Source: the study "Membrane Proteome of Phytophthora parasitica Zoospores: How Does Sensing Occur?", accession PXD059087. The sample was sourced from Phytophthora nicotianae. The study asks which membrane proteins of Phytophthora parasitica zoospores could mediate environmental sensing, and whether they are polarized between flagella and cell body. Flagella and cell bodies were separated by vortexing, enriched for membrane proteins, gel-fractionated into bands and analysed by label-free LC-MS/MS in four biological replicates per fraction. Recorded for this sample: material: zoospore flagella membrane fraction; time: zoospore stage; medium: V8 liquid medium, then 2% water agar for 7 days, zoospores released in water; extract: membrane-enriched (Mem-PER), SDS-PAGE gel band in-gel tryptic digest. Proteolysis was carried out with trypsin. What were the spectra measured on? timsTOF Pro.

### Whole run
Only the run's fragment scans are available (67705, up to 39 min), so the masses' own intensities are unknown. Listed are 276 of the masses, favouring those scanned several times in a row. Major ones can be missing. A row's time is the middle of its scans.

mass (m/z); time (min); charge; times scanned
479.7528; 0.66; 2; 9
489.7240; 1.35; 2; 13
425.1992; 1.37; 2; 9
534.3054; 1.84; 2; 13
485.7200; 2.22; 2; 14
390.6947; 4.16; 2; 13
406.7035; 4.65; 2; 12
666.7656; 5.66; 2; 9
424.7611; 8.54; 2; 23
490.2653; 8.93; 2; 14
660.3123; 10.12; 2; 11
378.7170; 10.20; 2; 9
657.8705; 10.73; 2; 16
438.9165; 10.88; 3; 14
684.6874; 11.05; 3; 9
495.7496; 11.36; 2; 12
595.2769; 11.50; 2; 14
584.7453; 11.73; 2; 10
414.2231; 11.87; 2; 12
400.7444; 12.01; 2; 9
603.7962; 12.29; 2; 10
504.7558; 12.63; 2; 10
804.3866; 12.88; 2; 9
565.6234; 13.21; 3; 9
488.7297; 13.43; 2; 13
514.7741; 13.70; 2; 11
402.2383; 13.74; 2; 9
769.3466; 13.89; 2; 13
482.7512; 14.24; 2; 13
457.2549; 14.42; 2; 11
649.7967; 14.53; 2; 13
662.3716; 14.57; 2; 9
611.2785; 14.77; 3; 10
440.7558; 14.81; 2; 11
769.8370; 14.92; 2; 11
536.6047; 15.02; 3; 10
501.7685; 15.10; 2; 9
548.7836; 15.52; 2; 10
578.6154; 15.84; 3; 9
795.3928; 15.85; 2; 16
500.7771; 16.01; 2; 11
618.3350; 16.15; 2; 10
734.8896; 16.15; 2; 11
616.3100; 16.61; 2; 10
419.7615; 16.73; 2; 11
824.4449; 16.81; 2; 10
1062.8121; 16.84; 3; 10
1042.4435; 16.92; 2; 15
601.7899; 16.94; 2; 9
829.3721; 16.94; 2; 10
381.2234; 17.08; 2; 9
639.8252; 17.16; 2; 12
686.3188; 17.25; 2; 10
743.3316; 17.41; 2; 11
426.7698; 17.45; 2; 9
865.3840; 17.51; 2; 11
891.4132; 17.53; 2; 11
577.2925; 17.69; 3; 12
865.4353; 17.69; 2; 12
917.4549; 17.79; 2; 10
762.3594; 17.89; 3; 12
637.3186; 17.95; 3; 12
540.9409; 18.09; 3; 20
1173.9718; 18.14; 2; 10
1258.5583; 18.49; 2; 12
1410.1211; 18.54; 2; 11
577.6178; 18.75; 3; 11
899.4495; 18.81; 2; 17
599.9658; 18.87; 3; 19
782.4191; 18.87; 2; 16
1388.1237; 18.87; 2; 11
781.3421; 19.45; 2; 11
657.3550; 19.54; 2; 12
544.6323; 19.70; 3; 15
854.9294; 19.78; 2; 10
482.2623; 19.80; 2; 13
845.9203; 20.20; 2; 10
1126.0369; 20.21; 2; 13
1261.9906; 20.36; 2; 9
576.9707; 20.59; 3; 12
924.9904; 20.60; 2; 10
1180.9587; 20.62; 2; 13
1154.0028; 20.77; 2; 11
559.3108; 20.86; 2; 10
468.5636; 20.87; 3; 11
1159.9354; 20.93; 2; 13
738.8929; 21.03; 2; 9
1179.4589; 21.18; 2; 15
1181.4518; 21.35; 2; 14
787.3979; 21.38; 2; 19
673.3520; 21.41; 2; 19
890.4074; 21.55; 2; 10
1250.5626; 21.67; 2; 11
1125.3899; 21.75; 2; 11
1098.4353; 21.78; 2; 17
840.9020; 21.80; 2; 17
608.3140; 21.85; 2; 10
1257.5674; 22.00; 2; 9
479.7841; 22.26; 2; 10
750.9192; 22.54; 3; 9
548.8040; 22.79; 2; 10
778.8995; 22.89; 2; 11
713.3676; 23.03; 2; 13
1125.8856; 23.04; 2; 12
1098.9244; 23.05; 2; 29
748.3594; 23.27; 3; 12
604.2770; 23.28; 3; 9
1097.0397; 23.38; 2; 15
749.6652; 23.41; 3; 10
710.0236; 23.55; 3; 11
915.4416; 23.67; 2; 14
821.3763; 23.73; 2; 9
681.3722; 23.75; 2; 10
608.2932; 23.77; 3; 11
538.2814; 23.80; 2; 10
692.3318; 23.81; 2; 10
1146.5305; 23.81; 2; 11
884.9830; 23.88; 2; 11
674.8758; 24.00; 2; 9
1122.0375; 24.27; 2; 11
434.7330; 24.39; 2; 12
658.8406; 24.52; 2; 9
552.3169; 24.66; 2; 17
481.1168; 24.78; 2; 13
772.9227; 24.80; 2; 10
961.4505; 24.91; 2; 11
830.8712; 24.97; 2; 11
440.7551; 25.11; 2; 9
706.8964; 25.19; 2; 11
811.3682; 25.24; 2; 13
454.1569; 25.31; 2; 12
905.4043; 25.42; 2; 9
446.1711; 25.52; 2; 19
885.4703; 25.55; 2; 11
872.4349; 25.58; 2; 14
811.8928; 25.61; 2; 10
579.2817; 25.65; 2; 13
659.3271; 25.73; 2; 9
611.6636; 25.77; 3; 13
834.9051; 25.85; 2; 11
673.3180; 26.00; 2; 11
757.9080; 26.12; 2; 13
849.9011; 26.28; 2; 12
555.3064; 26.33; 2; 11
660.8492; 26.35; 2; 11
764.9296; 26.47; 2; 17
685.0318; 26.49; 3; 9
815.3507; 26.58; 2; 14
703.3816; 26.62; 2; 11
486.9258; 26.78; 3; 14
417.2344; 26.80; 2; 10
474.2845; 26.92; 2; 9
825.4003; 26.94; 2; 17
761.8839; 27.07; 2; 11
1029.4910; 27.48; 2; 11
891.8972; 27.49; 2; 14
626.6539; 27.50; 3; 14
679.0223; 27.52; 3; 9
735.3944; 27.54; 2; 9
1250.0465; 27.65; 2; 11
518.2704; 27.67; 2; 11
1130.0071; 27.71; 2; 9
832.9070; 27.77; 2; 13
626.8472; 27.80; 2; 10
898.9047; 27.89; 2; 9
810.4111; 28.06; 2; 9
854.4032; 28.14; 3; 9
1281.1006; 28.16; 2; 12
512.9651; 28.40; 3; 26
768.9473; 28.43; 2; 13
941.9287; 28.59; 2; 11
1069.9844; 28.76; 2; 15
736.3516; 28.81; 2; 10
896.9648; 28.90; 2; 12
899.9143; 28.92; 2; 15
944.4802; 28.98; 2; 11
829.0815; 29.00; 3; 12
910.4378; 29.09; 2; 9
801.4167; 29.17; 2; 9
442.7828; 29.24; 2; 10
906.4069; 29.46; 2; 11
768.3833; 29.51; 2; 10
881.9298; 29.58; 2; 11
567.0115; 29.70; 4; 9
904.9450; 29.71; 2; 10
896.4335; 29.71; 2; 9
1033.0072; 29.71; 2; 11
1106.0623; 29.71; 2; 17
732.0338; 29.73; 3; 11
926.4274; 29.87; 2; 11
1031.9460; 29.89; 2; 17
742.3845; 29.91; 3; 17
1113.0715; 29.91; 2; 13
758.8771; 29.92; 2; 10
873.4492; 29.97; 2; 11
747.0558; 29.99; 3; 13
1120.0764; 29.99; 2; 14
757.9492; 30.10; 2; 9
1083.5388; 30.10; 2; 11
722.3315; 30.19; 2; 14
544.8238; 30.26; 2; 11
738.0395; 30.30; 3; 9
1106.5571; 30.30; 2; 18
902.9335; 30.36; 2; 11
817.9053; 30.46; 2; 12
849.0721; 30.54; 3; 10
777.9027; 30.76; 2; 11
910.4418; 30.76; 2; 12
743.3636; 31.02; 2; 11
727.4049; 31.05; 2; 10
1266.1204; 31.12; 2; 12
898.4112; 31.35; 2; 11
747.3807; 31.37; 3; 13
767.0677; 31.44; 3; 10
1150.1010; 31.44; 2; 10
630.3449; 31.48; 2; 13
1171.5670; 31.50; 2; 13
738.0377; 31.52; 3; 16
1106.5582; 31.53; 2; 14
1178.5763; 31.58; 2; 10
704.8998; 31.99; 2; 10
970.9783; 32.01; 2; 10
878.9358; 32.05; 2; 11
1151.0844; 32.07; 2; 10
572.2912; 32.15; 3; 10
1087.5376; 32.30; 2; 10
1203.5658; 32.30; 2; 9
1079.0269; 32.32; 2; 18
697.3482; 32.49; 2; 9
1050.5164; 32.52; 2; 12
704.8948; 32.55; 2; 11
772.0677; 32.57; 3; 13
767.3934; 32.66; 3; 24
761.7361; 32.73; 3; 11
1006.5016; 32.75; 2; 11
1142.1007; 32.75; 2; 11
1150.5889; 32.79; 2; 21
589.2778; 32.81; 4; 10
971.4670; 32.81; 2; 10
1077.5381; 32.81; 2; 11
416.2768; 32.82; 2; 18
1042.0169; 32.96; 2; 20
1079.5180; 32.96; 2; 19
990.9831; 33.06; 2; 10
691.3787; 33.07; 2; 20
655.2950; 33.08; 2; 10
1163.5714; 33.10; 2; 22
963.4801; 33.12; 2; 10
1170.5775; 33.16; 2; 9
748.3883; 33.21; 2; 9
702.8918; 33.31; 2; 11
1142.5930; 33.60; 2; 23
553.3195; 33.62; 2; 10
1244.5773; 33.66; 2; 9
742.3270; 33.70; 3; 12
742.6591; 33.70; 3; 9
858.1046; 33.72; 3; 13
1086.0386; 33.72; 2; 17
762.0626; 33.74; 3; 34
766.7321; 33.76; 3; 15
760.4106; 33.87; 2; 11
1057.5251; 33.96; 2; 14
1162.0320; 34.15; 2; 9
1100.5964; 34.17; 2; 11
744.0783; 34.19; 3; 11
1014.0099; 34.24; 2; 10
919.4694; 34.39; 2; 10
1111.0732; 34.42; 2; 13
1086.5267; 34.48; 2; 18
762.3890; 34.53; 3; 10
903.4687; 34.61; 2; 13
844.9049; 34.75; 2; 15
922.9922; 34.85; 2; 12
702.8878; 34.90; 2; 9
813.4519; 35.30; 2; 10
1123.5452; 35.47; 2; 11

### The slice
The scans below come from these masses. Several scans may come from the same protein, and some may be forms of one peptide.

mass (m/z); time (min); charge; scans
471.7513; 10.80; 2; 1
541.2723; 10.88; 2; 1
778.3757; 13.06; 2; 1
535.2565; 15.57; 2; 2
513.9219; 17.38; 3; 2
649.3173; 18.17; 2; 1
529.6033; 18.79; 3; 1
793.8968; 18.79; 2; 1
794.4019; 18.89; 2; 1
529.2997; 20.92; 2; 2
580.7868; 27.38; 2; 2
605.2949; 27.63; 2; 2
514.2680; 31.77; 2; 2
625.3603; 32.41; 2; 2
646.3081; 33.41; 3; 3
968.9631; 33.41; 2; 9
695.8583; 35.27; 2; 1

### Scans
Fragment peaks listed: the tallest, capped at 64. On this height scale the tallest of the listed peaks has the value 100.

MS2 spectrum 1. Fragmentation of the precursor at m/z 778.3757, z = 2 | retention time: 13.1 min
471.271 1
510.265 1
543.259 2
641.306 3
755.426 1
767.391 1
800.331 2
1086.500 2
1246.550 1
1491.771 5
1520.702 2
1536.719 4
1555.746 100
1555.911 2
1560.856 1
ID: NLDKSEVEM(ox)GYVR
Confidence: low
Not ruled out: none in contention
Marked peaks: precursor (1555.746), y5 (641.306), y9++ (543.259)

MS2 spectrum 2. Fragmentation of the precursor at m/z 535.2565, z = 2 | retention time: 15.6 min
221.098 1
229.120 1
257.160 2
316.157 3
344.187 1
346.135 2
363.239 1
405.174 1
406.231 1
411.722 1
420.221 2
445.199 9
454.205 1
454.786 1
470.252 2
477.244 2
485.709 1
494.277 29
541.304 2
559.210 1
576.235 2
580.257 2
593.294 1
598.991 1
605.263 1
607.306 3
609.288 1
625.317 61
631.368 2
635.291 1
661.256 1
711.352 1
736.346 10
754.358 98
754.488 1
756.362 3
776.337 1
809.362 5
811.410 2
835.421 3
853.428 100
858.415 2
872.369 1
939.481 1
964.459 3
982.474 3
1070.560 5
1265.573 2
ID: SEVEMGYVR
Confidence: high
Not ruled out: none in contention
Marked peaks: y7 (853.428), y6 (754.358), y5 (625.317), y4 (494.277), y6-H2O (736.346), b4 (445.199), y8 (982.474), y8-H2O (964.459), b3 (316.157), y7-H2O (835.421), y2-NH3 (257.160), y4-NH3 (477.244), b5 (576.235), y3-NH3 (420.221), internal EV (229.120)

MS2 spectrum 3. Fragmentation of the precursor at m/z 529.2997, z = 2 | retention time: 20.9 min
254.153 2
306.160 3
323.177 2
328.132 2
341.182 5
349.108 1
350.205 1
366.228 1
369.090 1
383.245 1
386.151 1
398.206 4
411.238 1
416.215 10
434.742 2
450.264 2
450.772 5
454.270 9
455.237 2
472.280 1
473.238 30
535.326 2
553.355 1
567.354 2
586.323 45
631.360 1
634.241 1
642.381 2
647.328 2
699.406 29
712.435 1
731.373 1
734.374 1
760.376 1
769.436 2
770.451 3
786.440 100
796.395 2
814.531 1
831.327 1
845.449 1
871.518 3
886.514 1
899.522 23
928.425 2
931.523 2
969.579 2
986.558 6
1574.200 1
ID: ASISIIGPGDK
Confidence: high
Not ruled out: none in contention
Marked peaks: y8 (786.440), y6 (586.323), y5 (473.238), y7 (699.406), y9 (899.522), y4 (416.215), b5-H2O (454.270), y10 (986.558), b4-H2O (341.182), y4-H2O (398.206), b6-H2O (567.354), b7 (642.381), b3-H2O (254.153), y9++ (450.264), y7++ (350.205), b5 (472.280)

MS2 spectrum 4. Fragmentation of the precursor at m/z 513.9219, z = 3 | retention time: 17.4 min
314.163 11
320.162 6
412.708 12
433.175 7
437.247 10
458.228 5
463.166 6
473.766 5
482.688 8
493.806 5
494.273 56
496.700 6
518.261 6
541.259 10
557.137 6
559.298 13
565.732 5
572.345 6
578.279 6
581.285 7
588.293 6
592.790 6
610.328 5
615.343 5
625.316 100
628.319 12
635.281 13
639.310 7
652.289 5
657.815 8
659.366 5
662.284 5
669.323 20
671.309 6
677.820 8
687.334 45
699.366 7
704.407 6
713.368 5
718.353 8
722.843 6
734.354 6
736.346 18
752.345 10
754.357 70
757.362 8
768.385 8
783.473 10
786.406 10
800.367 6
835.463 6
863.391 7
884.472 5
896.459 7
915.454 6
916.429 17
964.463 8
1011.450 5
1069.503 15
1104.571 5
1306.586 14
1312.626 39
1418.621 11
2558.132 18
Against scan 2, this peptide measures about 470.25 Da heavier. Shared peaks include scan 2's y4, y5 and y6. Shifted by that mass: scan 2's b3 to 786.406 (b7 here), b4 to 915.454 (b8 here).
ID: NLDKSEVEMGYVR
Confidence: high
Not ruled out: none in contention
Marked peaks: y5 (625.316), y6 (754.357), y4 (494.273), b6 (687.334), y11 (1312.626), b6-H2O (669.323), y6-H2O (736.346), y9 (1069.503), b7 (786.406), b5-NH3 (541.259), y3 (437.247), y8-H2O (964.463), b7-H2O (768.385), internal GYV (320.162), b8 (915.454), y12++ (713.368), b8++ (458.228)

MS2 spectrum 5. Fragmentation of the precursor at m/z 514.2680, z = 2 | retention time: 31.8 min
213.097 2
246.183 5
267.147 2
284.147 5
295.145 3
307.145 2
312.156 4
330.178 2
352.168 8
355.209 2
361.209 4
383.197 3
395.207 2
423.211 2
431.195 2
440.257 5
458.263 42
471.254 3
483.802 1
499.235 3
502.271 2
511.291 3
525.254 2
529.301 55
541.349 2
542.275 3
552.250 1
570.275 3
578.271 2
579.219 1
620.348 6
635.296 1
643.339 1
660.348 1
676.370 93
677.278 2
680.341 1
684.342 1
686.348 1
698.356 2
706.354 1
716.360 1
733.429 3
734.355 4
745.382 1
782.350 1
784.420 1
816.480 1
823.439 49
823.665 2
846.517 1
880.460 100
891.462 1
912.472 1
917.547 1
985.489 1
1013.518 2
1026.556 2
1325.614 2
ID: FGFFAPDVK
Confidence: high
Not ruled out: none in contention
Marked peaks: y8 (880.460), y6 (676.370), y5 (529.301), y7 (823.439), y4 (458.263), b3 (352.168), y4-H2O (440.257), y2 (246.183), internal PDV (312.156), y3 (361.209), y5-H2O (511.291), b5 (570.275), internal APDV (383.197), a5 (542.275), internal FF (295.145), b4 (499.235), y6-NH3++ (330.178), internal FAPD (431.195), b7 (782.350)

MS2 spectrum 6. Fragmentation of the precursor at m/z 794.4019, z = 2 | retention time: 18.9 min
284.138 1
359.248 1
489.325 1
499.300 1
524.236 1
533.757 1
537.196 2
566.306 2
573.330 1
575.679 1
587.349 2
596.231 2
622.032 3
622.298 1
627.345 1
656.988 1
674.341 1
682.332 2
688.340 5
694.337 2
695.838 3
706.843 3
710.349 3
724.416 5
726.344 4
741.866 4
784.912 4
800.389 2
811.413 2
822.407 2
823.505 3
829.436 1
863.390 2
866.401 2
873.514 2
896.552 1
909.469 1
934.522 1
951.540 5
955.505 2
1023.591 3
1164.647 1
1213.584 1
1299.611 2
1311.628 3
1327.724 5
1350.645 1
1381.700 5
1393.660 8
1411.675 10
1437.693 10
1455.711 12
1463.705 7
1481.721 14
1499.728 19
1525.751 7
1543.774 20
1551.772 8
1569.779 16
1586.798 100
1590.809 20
ID: SGDYNVQVHVIEAR at M+1
Confidence: fairly high
Not ruled out: none in contention
Marked peaks: precursor (1586.798), y6 (724.416), y11 (1327.724), y8 (951.540), y13-NH3++ (741.866), b13++ (706.843), y5 (587.349), b8 (863.390), b5 (537.196), y10 (1164.647), y8-NH3 (934.522)

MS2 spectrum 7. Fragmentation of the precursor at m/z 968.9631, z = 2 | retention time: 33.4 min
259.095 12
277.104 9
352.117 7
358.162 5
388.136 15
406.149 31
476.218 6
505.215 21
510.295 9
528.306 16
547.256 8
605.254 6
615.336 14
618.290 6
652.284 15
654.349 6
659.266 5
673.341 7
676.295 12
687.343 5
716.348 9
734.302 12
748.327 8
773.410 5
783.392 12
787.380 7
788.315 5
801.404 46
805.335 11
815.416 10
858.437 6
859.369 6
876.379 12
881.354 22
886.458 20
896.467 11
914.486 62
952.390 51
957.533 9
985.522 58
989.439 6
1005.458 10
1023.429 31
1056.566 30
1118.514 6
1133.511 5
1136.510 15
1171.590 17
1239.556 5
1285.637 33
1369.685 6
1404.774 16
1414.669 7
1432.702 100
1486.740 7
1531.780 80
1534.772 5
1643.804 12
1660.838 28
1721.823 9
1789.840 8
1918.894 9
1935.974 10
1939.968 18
ID: VVVTESGELAADNFVEEE
Confidence: high
Not ruled out: none in contention
Marked peaks: b14 (1432.702), b15 (1531.780), b9 (914.486), b10 (985.522), y8 (952.390), b8 (801.404), b13 (1285.637), y9 (1023.429), y3 (406.149), b11 (1056.566), y7 (881.354), y4 (505.215), b12 (1171.590), b5 (528.306), y10 (1136.510), y5 (652.284), y3-H2O (388.136), b6 (615.336), b8-H2O (783.392), y2-H2O (259.095), b16-NH3 (1643.804), b9-H2O (896.467), b5-H2O (510.295), a10 (957.533), y2 (277.104), b17 (1789.840), y6-H2O (748.327), internal DNFV (476.218), b7-H2O (654.349), y10-H2O (1118.514), a8 (773.410), internal VEE (358.162)

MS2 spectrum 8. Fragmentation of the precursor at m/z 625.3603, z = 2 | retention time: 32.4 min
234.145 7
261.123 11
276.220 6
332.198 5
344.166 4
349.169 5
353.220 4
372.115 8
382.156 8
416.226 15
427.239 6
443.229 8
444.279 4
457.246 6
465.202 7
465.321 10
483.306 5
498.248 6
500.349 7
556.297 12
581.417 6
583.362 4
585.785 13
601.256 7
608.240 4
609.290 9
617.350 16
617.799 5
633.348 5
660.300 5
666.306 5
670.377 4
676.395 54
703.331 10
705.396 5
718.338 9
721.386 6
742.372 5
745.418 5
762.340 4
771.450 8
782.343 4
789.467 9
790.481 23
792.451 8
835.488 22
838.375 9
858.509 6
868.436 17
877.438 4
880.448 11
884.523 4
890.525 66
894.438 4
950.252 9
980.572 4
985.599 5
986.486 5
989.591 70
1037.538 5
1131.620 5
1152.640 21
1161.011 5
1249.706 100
ID: PYVTITLLDSK
Confidence: high
Not ruled out: none in contention
Marked peaks: precursor (1249.706), y9 (989.591), y8 (890.525), y6 (676.395), y10 (1152.640), b2 (261.123), y7 (789.467), y7-H2O (771.450), b4-H2O (443.229), y2 (234.145), y3 (349.169), a3 (332.198)

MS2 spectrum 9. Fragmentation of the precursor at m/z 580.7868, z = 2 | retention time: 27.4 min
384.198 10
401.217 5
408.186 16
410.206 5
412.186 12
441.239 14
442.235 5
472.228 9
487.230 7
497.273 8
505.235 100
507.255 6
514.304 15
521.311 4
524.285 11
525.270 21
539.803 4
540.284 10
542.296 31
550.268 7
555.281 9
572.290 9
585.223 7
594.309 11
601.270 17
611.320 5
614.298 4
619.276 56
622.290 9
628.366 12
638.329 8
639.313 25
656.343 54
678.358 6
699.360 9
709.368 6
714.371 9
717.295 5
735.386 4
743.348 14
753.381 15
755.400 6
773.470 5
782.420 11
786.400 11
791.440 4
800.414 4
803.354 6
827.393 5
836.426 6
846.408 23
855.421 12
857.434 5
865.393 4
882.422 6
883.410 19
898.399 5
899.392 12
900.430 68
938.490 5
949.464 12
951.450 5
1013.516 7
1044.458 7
ID: GTGVNINPM(ox)LE
Confidence: fairly high
Not ruled out: none in contention
Marked peaks: y4 (505.235), b9 (900.430), y5 (619.276), b7 (656.343), b6 (542.296), b7-NH3 (639.313), y7 (846.408), b6-NH3 (525.270), b9-NH3 (883.410), y5-H2O (601.270), y3 (408.186), a6 (514.304), y4-CH4SO (441.239), b5-NH3 (412.186), b6-H2O (524.285), y5-CH4SO (555.281), internal INPM(ox) (472.228), b7-H2O (638.329), b10 (1013.516), y4-H2O (487.230), b9-CH4SO (836.426), b9-H2O (882.422), b8-H2O (735.386)

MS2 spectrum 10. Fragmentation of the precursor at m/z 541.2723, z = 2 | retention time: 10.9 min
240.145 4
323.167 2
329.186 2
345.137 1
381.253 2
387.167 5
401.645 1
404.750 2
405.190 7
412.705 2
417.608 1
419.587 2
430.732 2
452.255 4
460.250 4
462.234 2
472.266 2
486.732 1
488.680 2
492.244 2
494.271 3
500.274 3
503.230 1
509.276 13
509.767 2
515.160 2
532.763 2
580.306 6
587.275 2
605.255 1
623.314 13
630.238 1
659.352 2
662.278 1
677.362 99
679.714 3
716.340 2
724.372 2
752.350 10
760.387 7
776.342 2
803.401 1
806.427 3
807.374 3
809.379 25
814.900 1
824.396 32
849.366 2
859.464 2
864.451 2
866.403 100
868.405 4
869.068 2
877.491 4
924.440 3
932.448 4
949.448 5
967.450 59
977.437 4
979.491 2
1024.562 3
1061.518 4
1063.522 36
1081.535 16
ID: GTVM(ox)PAGGTFK
Confidence: high
Not ruled out: none in contention
Marked peaks: y7 (677.362), y8 (824.396), precursor (1081.535), b8-CH4SO (623.314), y5 (509.276), y6 (580.306), b4-H2O (387.167), y4 (452.255), y8-NH3 (807.374), y9++ (462.234), y7-H2O (659.352), y5-NH3 (492.244), y9-CH4SO (859.464), y8++ (412.705), precursor-NH3++ (532.763)

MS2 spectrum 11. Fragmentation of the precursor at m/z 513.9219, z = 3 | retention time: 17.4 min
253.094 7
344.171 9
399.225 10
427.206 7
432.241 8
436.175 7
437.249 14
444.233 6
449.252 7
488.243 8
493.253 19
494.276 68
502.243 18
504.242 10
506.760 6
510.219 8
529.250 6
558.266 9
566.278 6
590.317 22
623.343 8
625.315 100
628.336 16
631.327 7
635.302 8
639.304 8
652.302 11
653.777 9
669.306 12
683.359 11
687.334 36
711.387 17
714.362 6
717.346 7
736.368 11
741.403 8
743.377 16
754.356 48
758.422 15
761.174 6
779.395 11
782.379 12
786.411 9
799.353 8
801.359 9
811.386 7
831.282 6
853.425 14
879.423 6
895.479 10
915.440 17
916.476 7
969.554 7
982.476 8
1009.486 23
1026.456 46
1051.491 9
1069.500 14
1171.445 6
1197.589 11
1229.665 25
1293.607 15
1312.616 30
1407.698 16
Same precursor as scan 4 and at about the same time. Shared peaks include scan 4's b7, b8, y3, y4, y5, y6, y9 and y11.
ID: NLDKSEVEMGYVR
Confidence: high
Not ruled out: none in contention
Marked peaks: y5 (625.315), y4 (494.276), y6 (754.356), b6 (687.334), y11 (1312.616), b8 (915.440), y12-H2O (1407.698), y9 (1069.500), y7 (853.425), y3 (437.249), y10 (1197.589), b6++ (344.171), b7 (786.411), y9-H2O (1051.491), y8 (982.476)

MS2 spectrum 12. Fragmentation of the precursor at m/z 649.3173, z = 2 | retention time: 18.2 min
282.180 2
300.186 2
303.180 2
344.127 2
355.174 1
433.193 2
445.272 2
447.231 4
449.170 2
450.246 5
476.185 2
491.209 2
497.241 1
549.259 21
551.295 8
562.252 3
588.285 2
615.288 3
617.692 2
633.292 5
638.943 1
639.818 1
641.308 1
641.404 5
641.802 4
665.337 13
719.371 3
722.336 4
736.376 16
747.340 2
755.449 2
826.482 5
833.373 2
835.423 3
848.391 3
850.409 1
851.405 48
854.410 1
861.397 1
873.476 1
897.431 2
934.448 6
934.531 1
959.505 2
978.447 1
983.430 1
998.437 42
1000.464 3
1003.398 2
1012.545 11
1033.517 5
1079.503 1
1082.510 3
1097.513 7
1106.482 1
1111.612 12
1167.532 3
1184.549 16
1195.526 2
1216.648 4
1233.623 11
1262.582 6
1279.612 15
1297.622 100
ID: LSVM(ox)DANTFQR
Confidence: high
Not ruled out: none in contention
Marked peaks: precursor (1297.622), y7 (851.405), y8 (998.437), y9++ (549.259), y6 (736.376), y10 (1184.549), y5 (665.337), y4 (551.295), y9 (1097.513), y8-CH4SO (934.448), y9-CH4SO (1033.517), y3 (450.246), b6 (633.292), b4 (447.231), b8 (848.391), y10-NH3 (1167.532), b6-H2O (615.288), b5 (562.252), b3-H2O (282.180), y8-NH3++ (491.209), internal SVM(ox)D (449.170), y2 (303.180), b3 (300.186), b7 (747.340), y9-H2O (1079.503), b10-NH3 (1106.482)

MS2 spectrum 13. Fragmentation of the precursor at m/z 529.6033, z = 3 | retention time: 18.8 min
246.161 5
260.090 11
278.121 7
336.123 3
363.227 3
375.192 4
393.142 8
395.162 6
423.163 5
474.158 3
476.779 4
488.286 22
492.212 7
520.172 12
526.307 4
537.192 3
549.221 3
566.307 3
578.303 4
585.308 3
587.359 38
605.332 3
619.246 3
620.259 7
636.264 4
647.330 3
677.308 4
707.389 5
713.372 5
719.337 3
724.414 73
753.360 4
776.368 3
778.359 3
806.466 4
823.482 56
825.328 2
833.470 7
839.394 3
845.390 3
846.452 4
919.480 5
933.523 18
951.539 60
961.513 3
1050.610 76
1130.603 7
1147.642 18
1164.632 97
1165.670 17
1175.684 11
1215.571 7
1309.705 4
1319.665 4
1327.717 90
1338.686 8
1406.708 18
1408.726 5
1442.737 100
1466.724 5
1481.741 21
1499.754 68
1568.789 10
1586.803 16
ID: SGDYNVQVHVIEAR
Confidence: high
Not ruled out: none in contention
Marked peaks: y12 (1442.737), y10 (1164.632), y11 (1327.717), y9 (1050.610), y6 (724.414), y13 (1499.754), y8 (951.539), y7 (823.482), y5 (587.359), y4 (488.286), y13-H2O (1481.741), y10-NH3 (1147.642), y8-H2O (933.523), precursor (1586.803), b5-NH3 (520.172), b3 (260.090), internal DYN (393.142), b9-NH3++ (492.212), y6-NH3 (707.389), y12-NH3++ (713.372), y3 (375.192), y7-NH3 (806.466), b6 (636.264), y11-H2O (1309.705), b5 (537.192), b6-NH3 (619.246), internal GDY (336.123), b8-H2O (845.390)

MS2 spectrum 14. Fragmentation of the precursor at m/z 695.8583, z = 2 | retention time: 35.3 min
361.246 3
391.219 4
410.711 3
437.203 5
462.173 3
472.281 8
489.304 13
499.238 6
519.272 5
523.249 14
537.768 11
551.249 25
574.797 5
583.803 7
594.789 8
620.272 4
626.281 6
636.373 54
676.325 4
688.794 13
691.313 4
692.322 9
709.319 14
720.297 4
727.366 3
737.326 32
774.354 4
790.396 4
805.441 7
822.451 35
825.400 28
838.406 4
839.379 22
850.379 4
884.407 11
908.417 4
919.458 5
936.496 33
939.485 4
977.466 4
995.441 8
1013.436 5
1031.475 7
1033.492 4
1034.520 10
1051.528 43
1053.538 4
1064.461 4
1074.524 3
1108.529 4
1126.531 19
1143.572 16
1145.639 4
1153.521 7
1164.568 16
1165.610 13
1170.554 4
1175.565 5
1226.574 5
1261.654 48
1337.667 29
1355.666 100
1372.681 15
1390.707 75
ID: EPLDNWFQLTK
Confidence: high
Not ruled out: none in contention
Marked peaks: precursor (1390.707), y5 (636.373), y10 (1261.654), y8 (1051.528), y6 (822.451), y7 (936.496), b6-H2O (737.326), b5-H2O (551.249), b9-NH3 (1126.531), y4 (489.304), y4-NH3 (472.281), b4-H2O (437.203), b8-NH3 (1013.436), b10-H2O (1226.574), y3 (361.246)

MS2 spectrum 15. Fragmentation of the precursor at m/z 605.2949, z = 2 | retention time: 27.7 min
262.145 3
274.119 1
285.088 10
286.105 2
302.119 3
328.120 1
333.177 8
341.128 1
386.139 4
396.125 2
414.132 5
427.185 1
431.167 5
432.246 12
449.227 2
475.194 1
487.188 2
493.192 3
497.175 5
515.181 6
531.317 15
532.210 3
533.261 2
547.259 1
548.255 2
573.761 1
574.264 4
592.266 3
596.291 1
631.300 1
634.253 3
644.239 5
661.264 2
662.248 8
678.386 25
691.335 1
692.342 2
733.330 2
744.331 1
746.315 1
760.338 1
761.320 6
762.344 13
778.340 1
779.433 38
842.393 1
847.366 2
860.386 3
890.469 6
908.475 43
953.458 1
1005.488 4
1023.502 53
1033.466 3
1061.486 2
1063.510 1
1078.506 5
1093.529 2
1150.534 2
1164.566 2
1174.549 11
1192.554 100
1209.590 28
ID: WDETFVVADK
Confidence: high
Not ruled out: none in contention
Marked peaks: y9 (1023.502), y8 (908.475), y7 (779.433), precursor (1209.590), y6 (678.386), y5 (531.317), y4 (432.246), y3 (333.177), y8-H2O (890.469), y9-H2O (1005.488), b2 (302.119), b4 (532.210), internal DETF (493.192), y2 (262.145), b5-H2O (661.264), a2 (274.119), b6 (778.340), b6-H2O (760.338), precursor-H2O++ (596.291)

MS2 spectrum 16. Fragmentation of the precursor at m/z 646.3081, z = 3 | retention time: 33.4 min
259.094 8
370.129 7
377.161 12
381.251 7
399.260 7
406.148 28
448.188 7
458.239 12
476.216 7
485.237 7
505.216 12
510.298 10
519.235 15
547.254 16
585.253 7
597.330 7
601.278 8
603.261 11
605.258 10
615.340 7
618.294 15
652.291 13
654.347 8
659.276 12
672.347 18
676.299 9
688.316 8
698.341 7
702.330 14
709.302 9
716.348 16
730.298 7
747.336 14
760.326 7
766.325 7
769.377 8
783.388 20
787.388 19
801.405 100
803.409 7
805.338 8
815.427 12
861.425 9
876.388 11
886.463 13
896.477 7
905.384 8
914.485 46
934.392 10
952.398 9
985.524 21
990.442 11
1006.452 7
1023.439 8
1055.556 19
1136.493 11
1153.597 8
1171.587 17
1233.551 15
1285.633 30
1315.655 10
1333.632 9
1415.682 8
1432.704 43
Same neutral mass as scan 7, in a different charge state and at about the same time. The peaks in common include that scan's b13, b14, y3, y4, y5, y8, y9 and y10.
ID: VVVTESGELAADNFVEEE
Confidence: high
Not ruled out: none in contention
Marked peaks: b8 (801.405), b9 (914.485), b14 (1432.704), b13 (1285.633), y3 (406.148), b10 (985.524), b8-H2O (783.388), b7 (672.347), b12 (1171.587), y5 (652.291), y4 (505.216), y10 (1136.493), b5-H2O (510.298), y8-H2O (934.392), y8 (952.398), y9 (1023.439), y2-H2O (259.094), b14-NH3 (1415.682), b7-H2O (654.347), internal ADNF (448.188), b9-H2O (896.477), b6-H2O (597.330), b6 (615.340), b4-H2O (381.251), y6 (766.325), b4 (399.260), internal DNFV (476.216)

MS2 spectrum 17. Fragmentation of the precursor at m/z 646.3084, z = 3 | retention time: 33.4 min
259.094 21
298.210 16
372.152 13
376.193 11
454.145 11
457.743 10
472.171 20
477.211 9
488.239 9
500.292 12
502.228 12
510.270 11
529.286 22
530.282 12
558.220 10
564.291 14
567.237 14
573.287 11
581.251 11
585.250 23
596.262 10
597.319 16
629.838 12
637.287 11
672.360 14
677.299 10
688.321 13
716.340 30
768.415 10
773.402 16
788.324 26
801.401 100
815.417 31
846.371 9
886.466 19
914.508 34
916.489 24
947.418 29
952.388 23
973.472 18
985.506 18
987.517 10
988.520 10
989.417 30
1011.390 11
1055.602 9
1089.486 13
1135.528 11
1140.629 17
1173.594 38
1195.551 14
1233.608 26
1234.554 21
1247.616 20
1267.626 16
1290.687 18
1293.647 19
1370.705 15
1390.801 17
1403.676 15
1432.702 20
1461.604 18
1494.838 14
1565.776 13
The same precursor as scan 16 and at about the same time. Shared peaks include scan 16's b7, b8, b10, b14 and y8.
ID: VVVTESGELAADNFVEEE
Confidence: fairly high
Not ruled out: none in contention
Marked peaks: b8 (801.401), y8 (952.388), y2-H2O (259.094), b14 (1432.702), b10 (985.506), a8 (773.402), b13-H2O (1267.626), b6-H2O (597.319), b3 (298.210), b7 (672.360), internal AADN (372.152)

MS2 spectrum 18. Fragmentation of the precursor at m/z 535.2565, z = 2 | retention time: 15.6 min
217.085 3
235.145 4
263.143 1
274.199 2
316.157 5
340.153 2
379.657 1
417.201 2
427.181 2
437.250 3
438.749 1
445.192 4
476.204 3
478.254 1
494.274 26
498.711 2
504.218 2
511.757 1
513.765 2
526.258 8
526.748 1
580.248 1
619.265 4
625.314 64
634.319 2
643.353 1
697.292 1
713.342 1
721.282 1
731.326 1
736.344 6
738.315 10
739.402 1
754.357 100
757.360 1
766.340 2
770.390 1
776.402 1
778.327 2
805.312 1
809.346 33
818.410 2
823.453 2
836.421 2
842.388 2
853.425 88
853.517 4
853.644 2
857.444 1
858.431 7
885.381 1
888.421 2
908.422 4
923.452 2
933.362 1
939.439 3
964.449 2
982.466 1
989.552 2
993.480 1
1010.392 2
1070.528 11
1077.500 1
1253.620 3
The same precursor as scan 2 and at about the same time. Shared peaks include that scan's b4, y4, y5, y6, y7 and y8.
ID: SEVEMGYVR
Confidence: high
Not ruled out: none in contention
Marked peaks: y6 (754.357), y7 (853.425), y5 (625.314), y4 (494.274), y6-H2O (736.344), b4 (445.192), y3 (437.250), b2 (217.085), a4 (417.201), y8-H2O (964.449), b4-H2O (427.181), y8 (982.466), precursor-NH3++ (526.748)

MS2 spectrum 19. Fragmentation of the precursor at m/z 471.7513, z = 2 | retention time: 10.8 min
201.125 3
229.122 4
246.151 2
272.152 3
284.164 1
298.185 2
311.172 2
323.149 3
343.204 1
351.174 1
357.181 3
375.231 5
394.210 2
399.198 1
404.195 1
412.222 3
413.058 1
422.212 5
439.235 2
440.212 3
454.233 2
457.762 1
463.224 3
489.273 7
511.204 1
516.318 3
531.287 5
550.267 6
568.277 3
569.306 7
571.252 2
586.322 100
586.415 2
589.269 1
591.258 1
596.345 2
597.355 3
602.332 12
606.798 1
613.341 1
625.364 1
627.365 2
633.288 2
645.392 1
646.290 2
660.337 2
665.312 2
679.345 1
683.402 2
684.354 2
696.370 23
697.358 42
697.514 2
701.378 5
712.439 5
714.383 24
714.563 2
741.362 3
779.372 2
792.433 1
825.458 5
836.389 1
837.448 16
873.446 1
ID: DLQPNVEK
Confidence: high
Not ruled out: none in contention
Marked peaks: y5 (586.322), y6-NH3 (697.358), y6 (714.383), y6-H2O (696.370), y5-NH3 (569.306), y4 (489.273), b5-H2O (550.267), y3 (375.231), b2 (229.122), b3 (357.181), a2 (201.125), b5 (568.277), internal PNV (311.172), b7-NH3 (779.372), b4 (454.233), internal QPNV (439.235)

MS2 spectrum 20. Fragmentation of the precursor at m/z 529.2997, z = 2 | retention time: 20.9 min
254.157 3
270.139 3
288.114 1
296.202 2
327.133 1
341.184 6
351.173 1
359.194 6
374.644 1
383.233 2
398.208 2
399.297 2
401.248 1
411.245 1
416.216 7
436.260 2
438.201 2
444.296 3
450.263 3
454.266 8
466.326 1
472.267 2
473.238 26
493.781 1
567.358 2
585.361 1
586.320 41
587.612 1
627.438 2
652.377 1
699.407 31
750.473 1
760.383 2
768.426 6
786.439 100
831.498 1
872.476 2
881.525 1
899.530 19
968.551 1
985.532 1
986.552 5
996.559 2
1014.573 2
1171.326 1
Same precursor as scan 3 and at about the same time. Recurring here: that scan's y4, y5, y6, y7, y8, y9, y9++ and y10.
ID: ASISIIGPGDK
Confidence: high
Not ruled out: none in contention
Marked peaks: y8 (786.439), y6 (586.320), y7 (699.407), y5 (473.238), y9 (899.530), b5-H2O (454.266), y4 (416.216), y8-H2O (768.426), b4-H2O (341.184), b4 (359.194), y10 (986.552), y9++ (450.263), b6-H2O (567.358), y4-H2O (398.208), y10-H2O (968.551), b6 (585.361), y10++ (493.781), internal GPGD (327.133)

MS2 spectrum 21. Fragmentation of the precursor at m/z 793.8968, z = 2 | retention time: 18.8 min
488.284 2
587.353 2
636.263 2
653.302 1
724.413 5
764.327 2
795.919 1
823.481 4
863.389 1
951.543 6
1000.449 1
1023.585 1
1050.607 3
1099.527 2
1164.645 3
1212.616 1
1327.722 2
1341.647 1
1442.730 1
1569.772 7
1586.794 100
Same neutral mass as scan 13, in a different charge state and at about the same time. The peaks in common include scan 13's y5, y6, y7, y8, y9, y10, y11 and y12.
ID: SGDYNVQVHVIEAR
Confidence: high
Not ruled out: none in contention
Marked peaks: precursor (1586.794), y8 (951.543), y6 (724.413), y7 (823.481), y10 (1164.645), y9 (1050.607), y11 (1327.722), b6 (636.263), y5 (587.353), b10 (1099.527), b7 (764.327), y4 (488.284), b11 (1212.616), y12 (1442.730), b12 (1341.647), b9 (1000.449), b8 (863.389)

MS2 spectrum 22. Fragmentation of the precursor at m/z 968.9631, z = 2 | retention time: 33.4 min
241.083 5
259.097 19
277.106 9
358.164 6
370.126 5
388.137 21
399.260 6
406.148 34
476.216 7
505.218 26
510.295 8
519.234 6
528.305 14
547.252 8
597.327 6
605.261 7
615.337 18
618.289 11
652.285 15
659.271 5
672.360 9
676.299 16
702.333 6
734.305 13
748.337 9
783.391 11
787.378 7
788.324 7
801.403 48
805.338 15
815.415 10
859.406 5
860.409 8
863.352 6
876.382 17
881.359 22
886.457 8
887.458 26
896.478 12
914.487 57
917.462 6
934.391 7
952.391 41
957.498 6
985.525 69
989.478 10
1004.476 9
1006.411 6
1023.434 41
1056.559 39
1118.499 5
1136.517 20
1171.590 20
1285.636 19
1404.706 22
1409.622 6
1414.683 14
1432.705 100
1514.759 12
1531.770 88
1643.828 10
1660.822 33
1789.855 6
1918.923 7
The same precursor as scan 7 and at about the same time. The peaks in common include that scan's y2, y3, y4, y5, y7, y8, y9 and y10.
ID: VVVTESGELAADNFVEEE
Confidence: high
Not ruled out: none in contention
Marked peaks: b14 (1432.705), b15 (1531.770), b10 (985.525), b9 (914.487), b8 (801.403), y9 (1023.434), y8 (952.391), b11 (1056.559), y3 (406.148), b16 (1660.822), y4 (505.218), y7 (881.359), a14 (1404.706), y3-H2O (388.137), y10 (1136.517), b12 (1171.590), b13 (1285.636), y2-H2O (259.097), b6 (615.337), y5 (652.285), b5 (528.305), b14-H2O (1414.683), b15-NH3 (1514.759), b9-H2O (896.478), b8-H2O (783.391), y2 (277.106), b7 (672.360), b5-H2O (510.295), internal DNFV (476.216), y8-H2O (934.391), y9-NH3 (1006.411), internal VEE (358.164), y7-H2O (863.352), b6-H2O (597.327), b17 (1789.855), b4 (399.260), y13 (1409.622), y10-H2O (1118.499)

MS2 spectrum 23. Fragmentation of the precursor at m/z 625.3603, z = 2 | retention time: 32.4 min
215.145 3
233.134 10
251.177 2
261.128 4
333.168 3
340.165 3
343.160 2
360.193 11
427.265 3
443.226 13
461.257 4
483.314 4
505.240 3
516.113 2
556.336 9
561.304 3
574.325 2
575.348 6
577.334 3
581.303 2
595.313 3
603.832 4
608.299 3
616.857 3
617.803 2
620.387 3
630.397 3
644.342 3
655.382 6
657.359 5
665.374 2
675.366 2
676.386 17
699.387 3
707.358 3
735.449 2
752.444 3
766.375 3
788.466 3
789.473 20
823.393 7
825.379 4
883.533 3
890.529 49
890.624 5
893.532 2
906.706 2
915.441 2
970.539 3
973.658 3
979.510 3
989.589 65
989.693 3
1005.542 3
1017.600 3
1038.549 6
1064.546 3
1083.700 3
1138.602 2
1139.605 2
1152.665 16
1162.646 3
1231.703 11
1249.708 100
Same precursor as scan 8 and at about the same time. Recurring here: that scan's b2, y6, y7, y8, y9 and y10.
ID: PYVTITLLDSK
Confidence: high
Not ruled out: none in contention
Marked peaks: precursor (1249.708), y9 (989.589), y8 (890.529), y7 (789.473), y6 (676.386), y10 (1152.665), b4-H2O (443.226), b3 (360.193), y5 (575.348), b6-H2O (657.359), b2 (261.128), b7 (788.466), b8-H2O (883.533), b5 (574.325), b6 (675.366)

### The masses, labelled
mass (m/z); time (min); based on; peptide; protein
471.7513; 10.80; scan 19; DLQPNVEK; C2 domain-containing protein (W2LYU8)
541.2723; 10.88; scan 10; GTVM(ox)PAGGTFK; C2 domain-containing protein (W2LYU8)
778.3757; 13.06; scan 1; NLDKSEVEM(ox)GYVR (uncertain); C2 domain-containing protein (W2LYU8), if the peptide is right
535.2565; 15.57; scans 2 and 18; SEVEMGYVR; C2 domain-containing protein (W2LYU8)
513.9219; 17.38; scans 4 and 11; NLDKSEVEMGYVR; C2 domain-containing protein (W2LYU8)
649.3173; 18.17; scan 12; LSVM(ox)DANTFQR; C2 domain-containing protein (W2LYU8)
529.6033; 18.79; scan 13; SGDYNVQVHVIEAR; C2 domain-containing protein (W2LYU8)
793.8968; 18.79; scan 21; SGDYNVQVHVIEAR; C2 domain-containing protein (W2LYU8)
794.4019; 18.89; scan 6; SGDYNVQVHVIEAR at M+1; C2 domain-containing protein (W2LYU8)
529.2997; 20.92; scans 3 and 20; ASISIIGPGDK; C2 domain-containing protein (W2LYU8)
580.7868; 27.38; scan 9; GTGVNINPM(ox)LE; C2 domain-containing protein (W2LYU8)
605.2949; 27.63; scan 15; WDETFVVADK; C2 domain-containing protein (W2LYU8)
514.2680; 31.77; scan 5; FGFFAPDVK; C2 domain-containing protein (W2LYU8)
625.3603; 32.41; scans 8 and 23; PYVTITLLDSK; C2 domain-containing protein (W2LYU8)
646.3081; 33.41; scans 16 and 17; VVVTESGELAADNFVEEE; CyPB
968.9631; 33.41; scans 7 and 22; VVVTESGELAADNFVEEE; CyPB
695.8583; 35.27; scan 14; EPLDNWFQLTK; C2 domain-containing protein (W2LYU8)

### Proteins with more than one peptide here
- Scans 2, 3, 4, 5, 6, 8, 9, 10, 11, 12, 13, 14, 15, 18, 19, 20, 21 and 23: 12 peptides of C2 domain-containing protein (L917_01601, W2LYU8). These scans cover residues 28-49, 61-70, 111-121, 150-160, 224-232, 259-266, 370-383, 430-453 and 499-509 of its 1764 residues. Scan 1 may belong here too.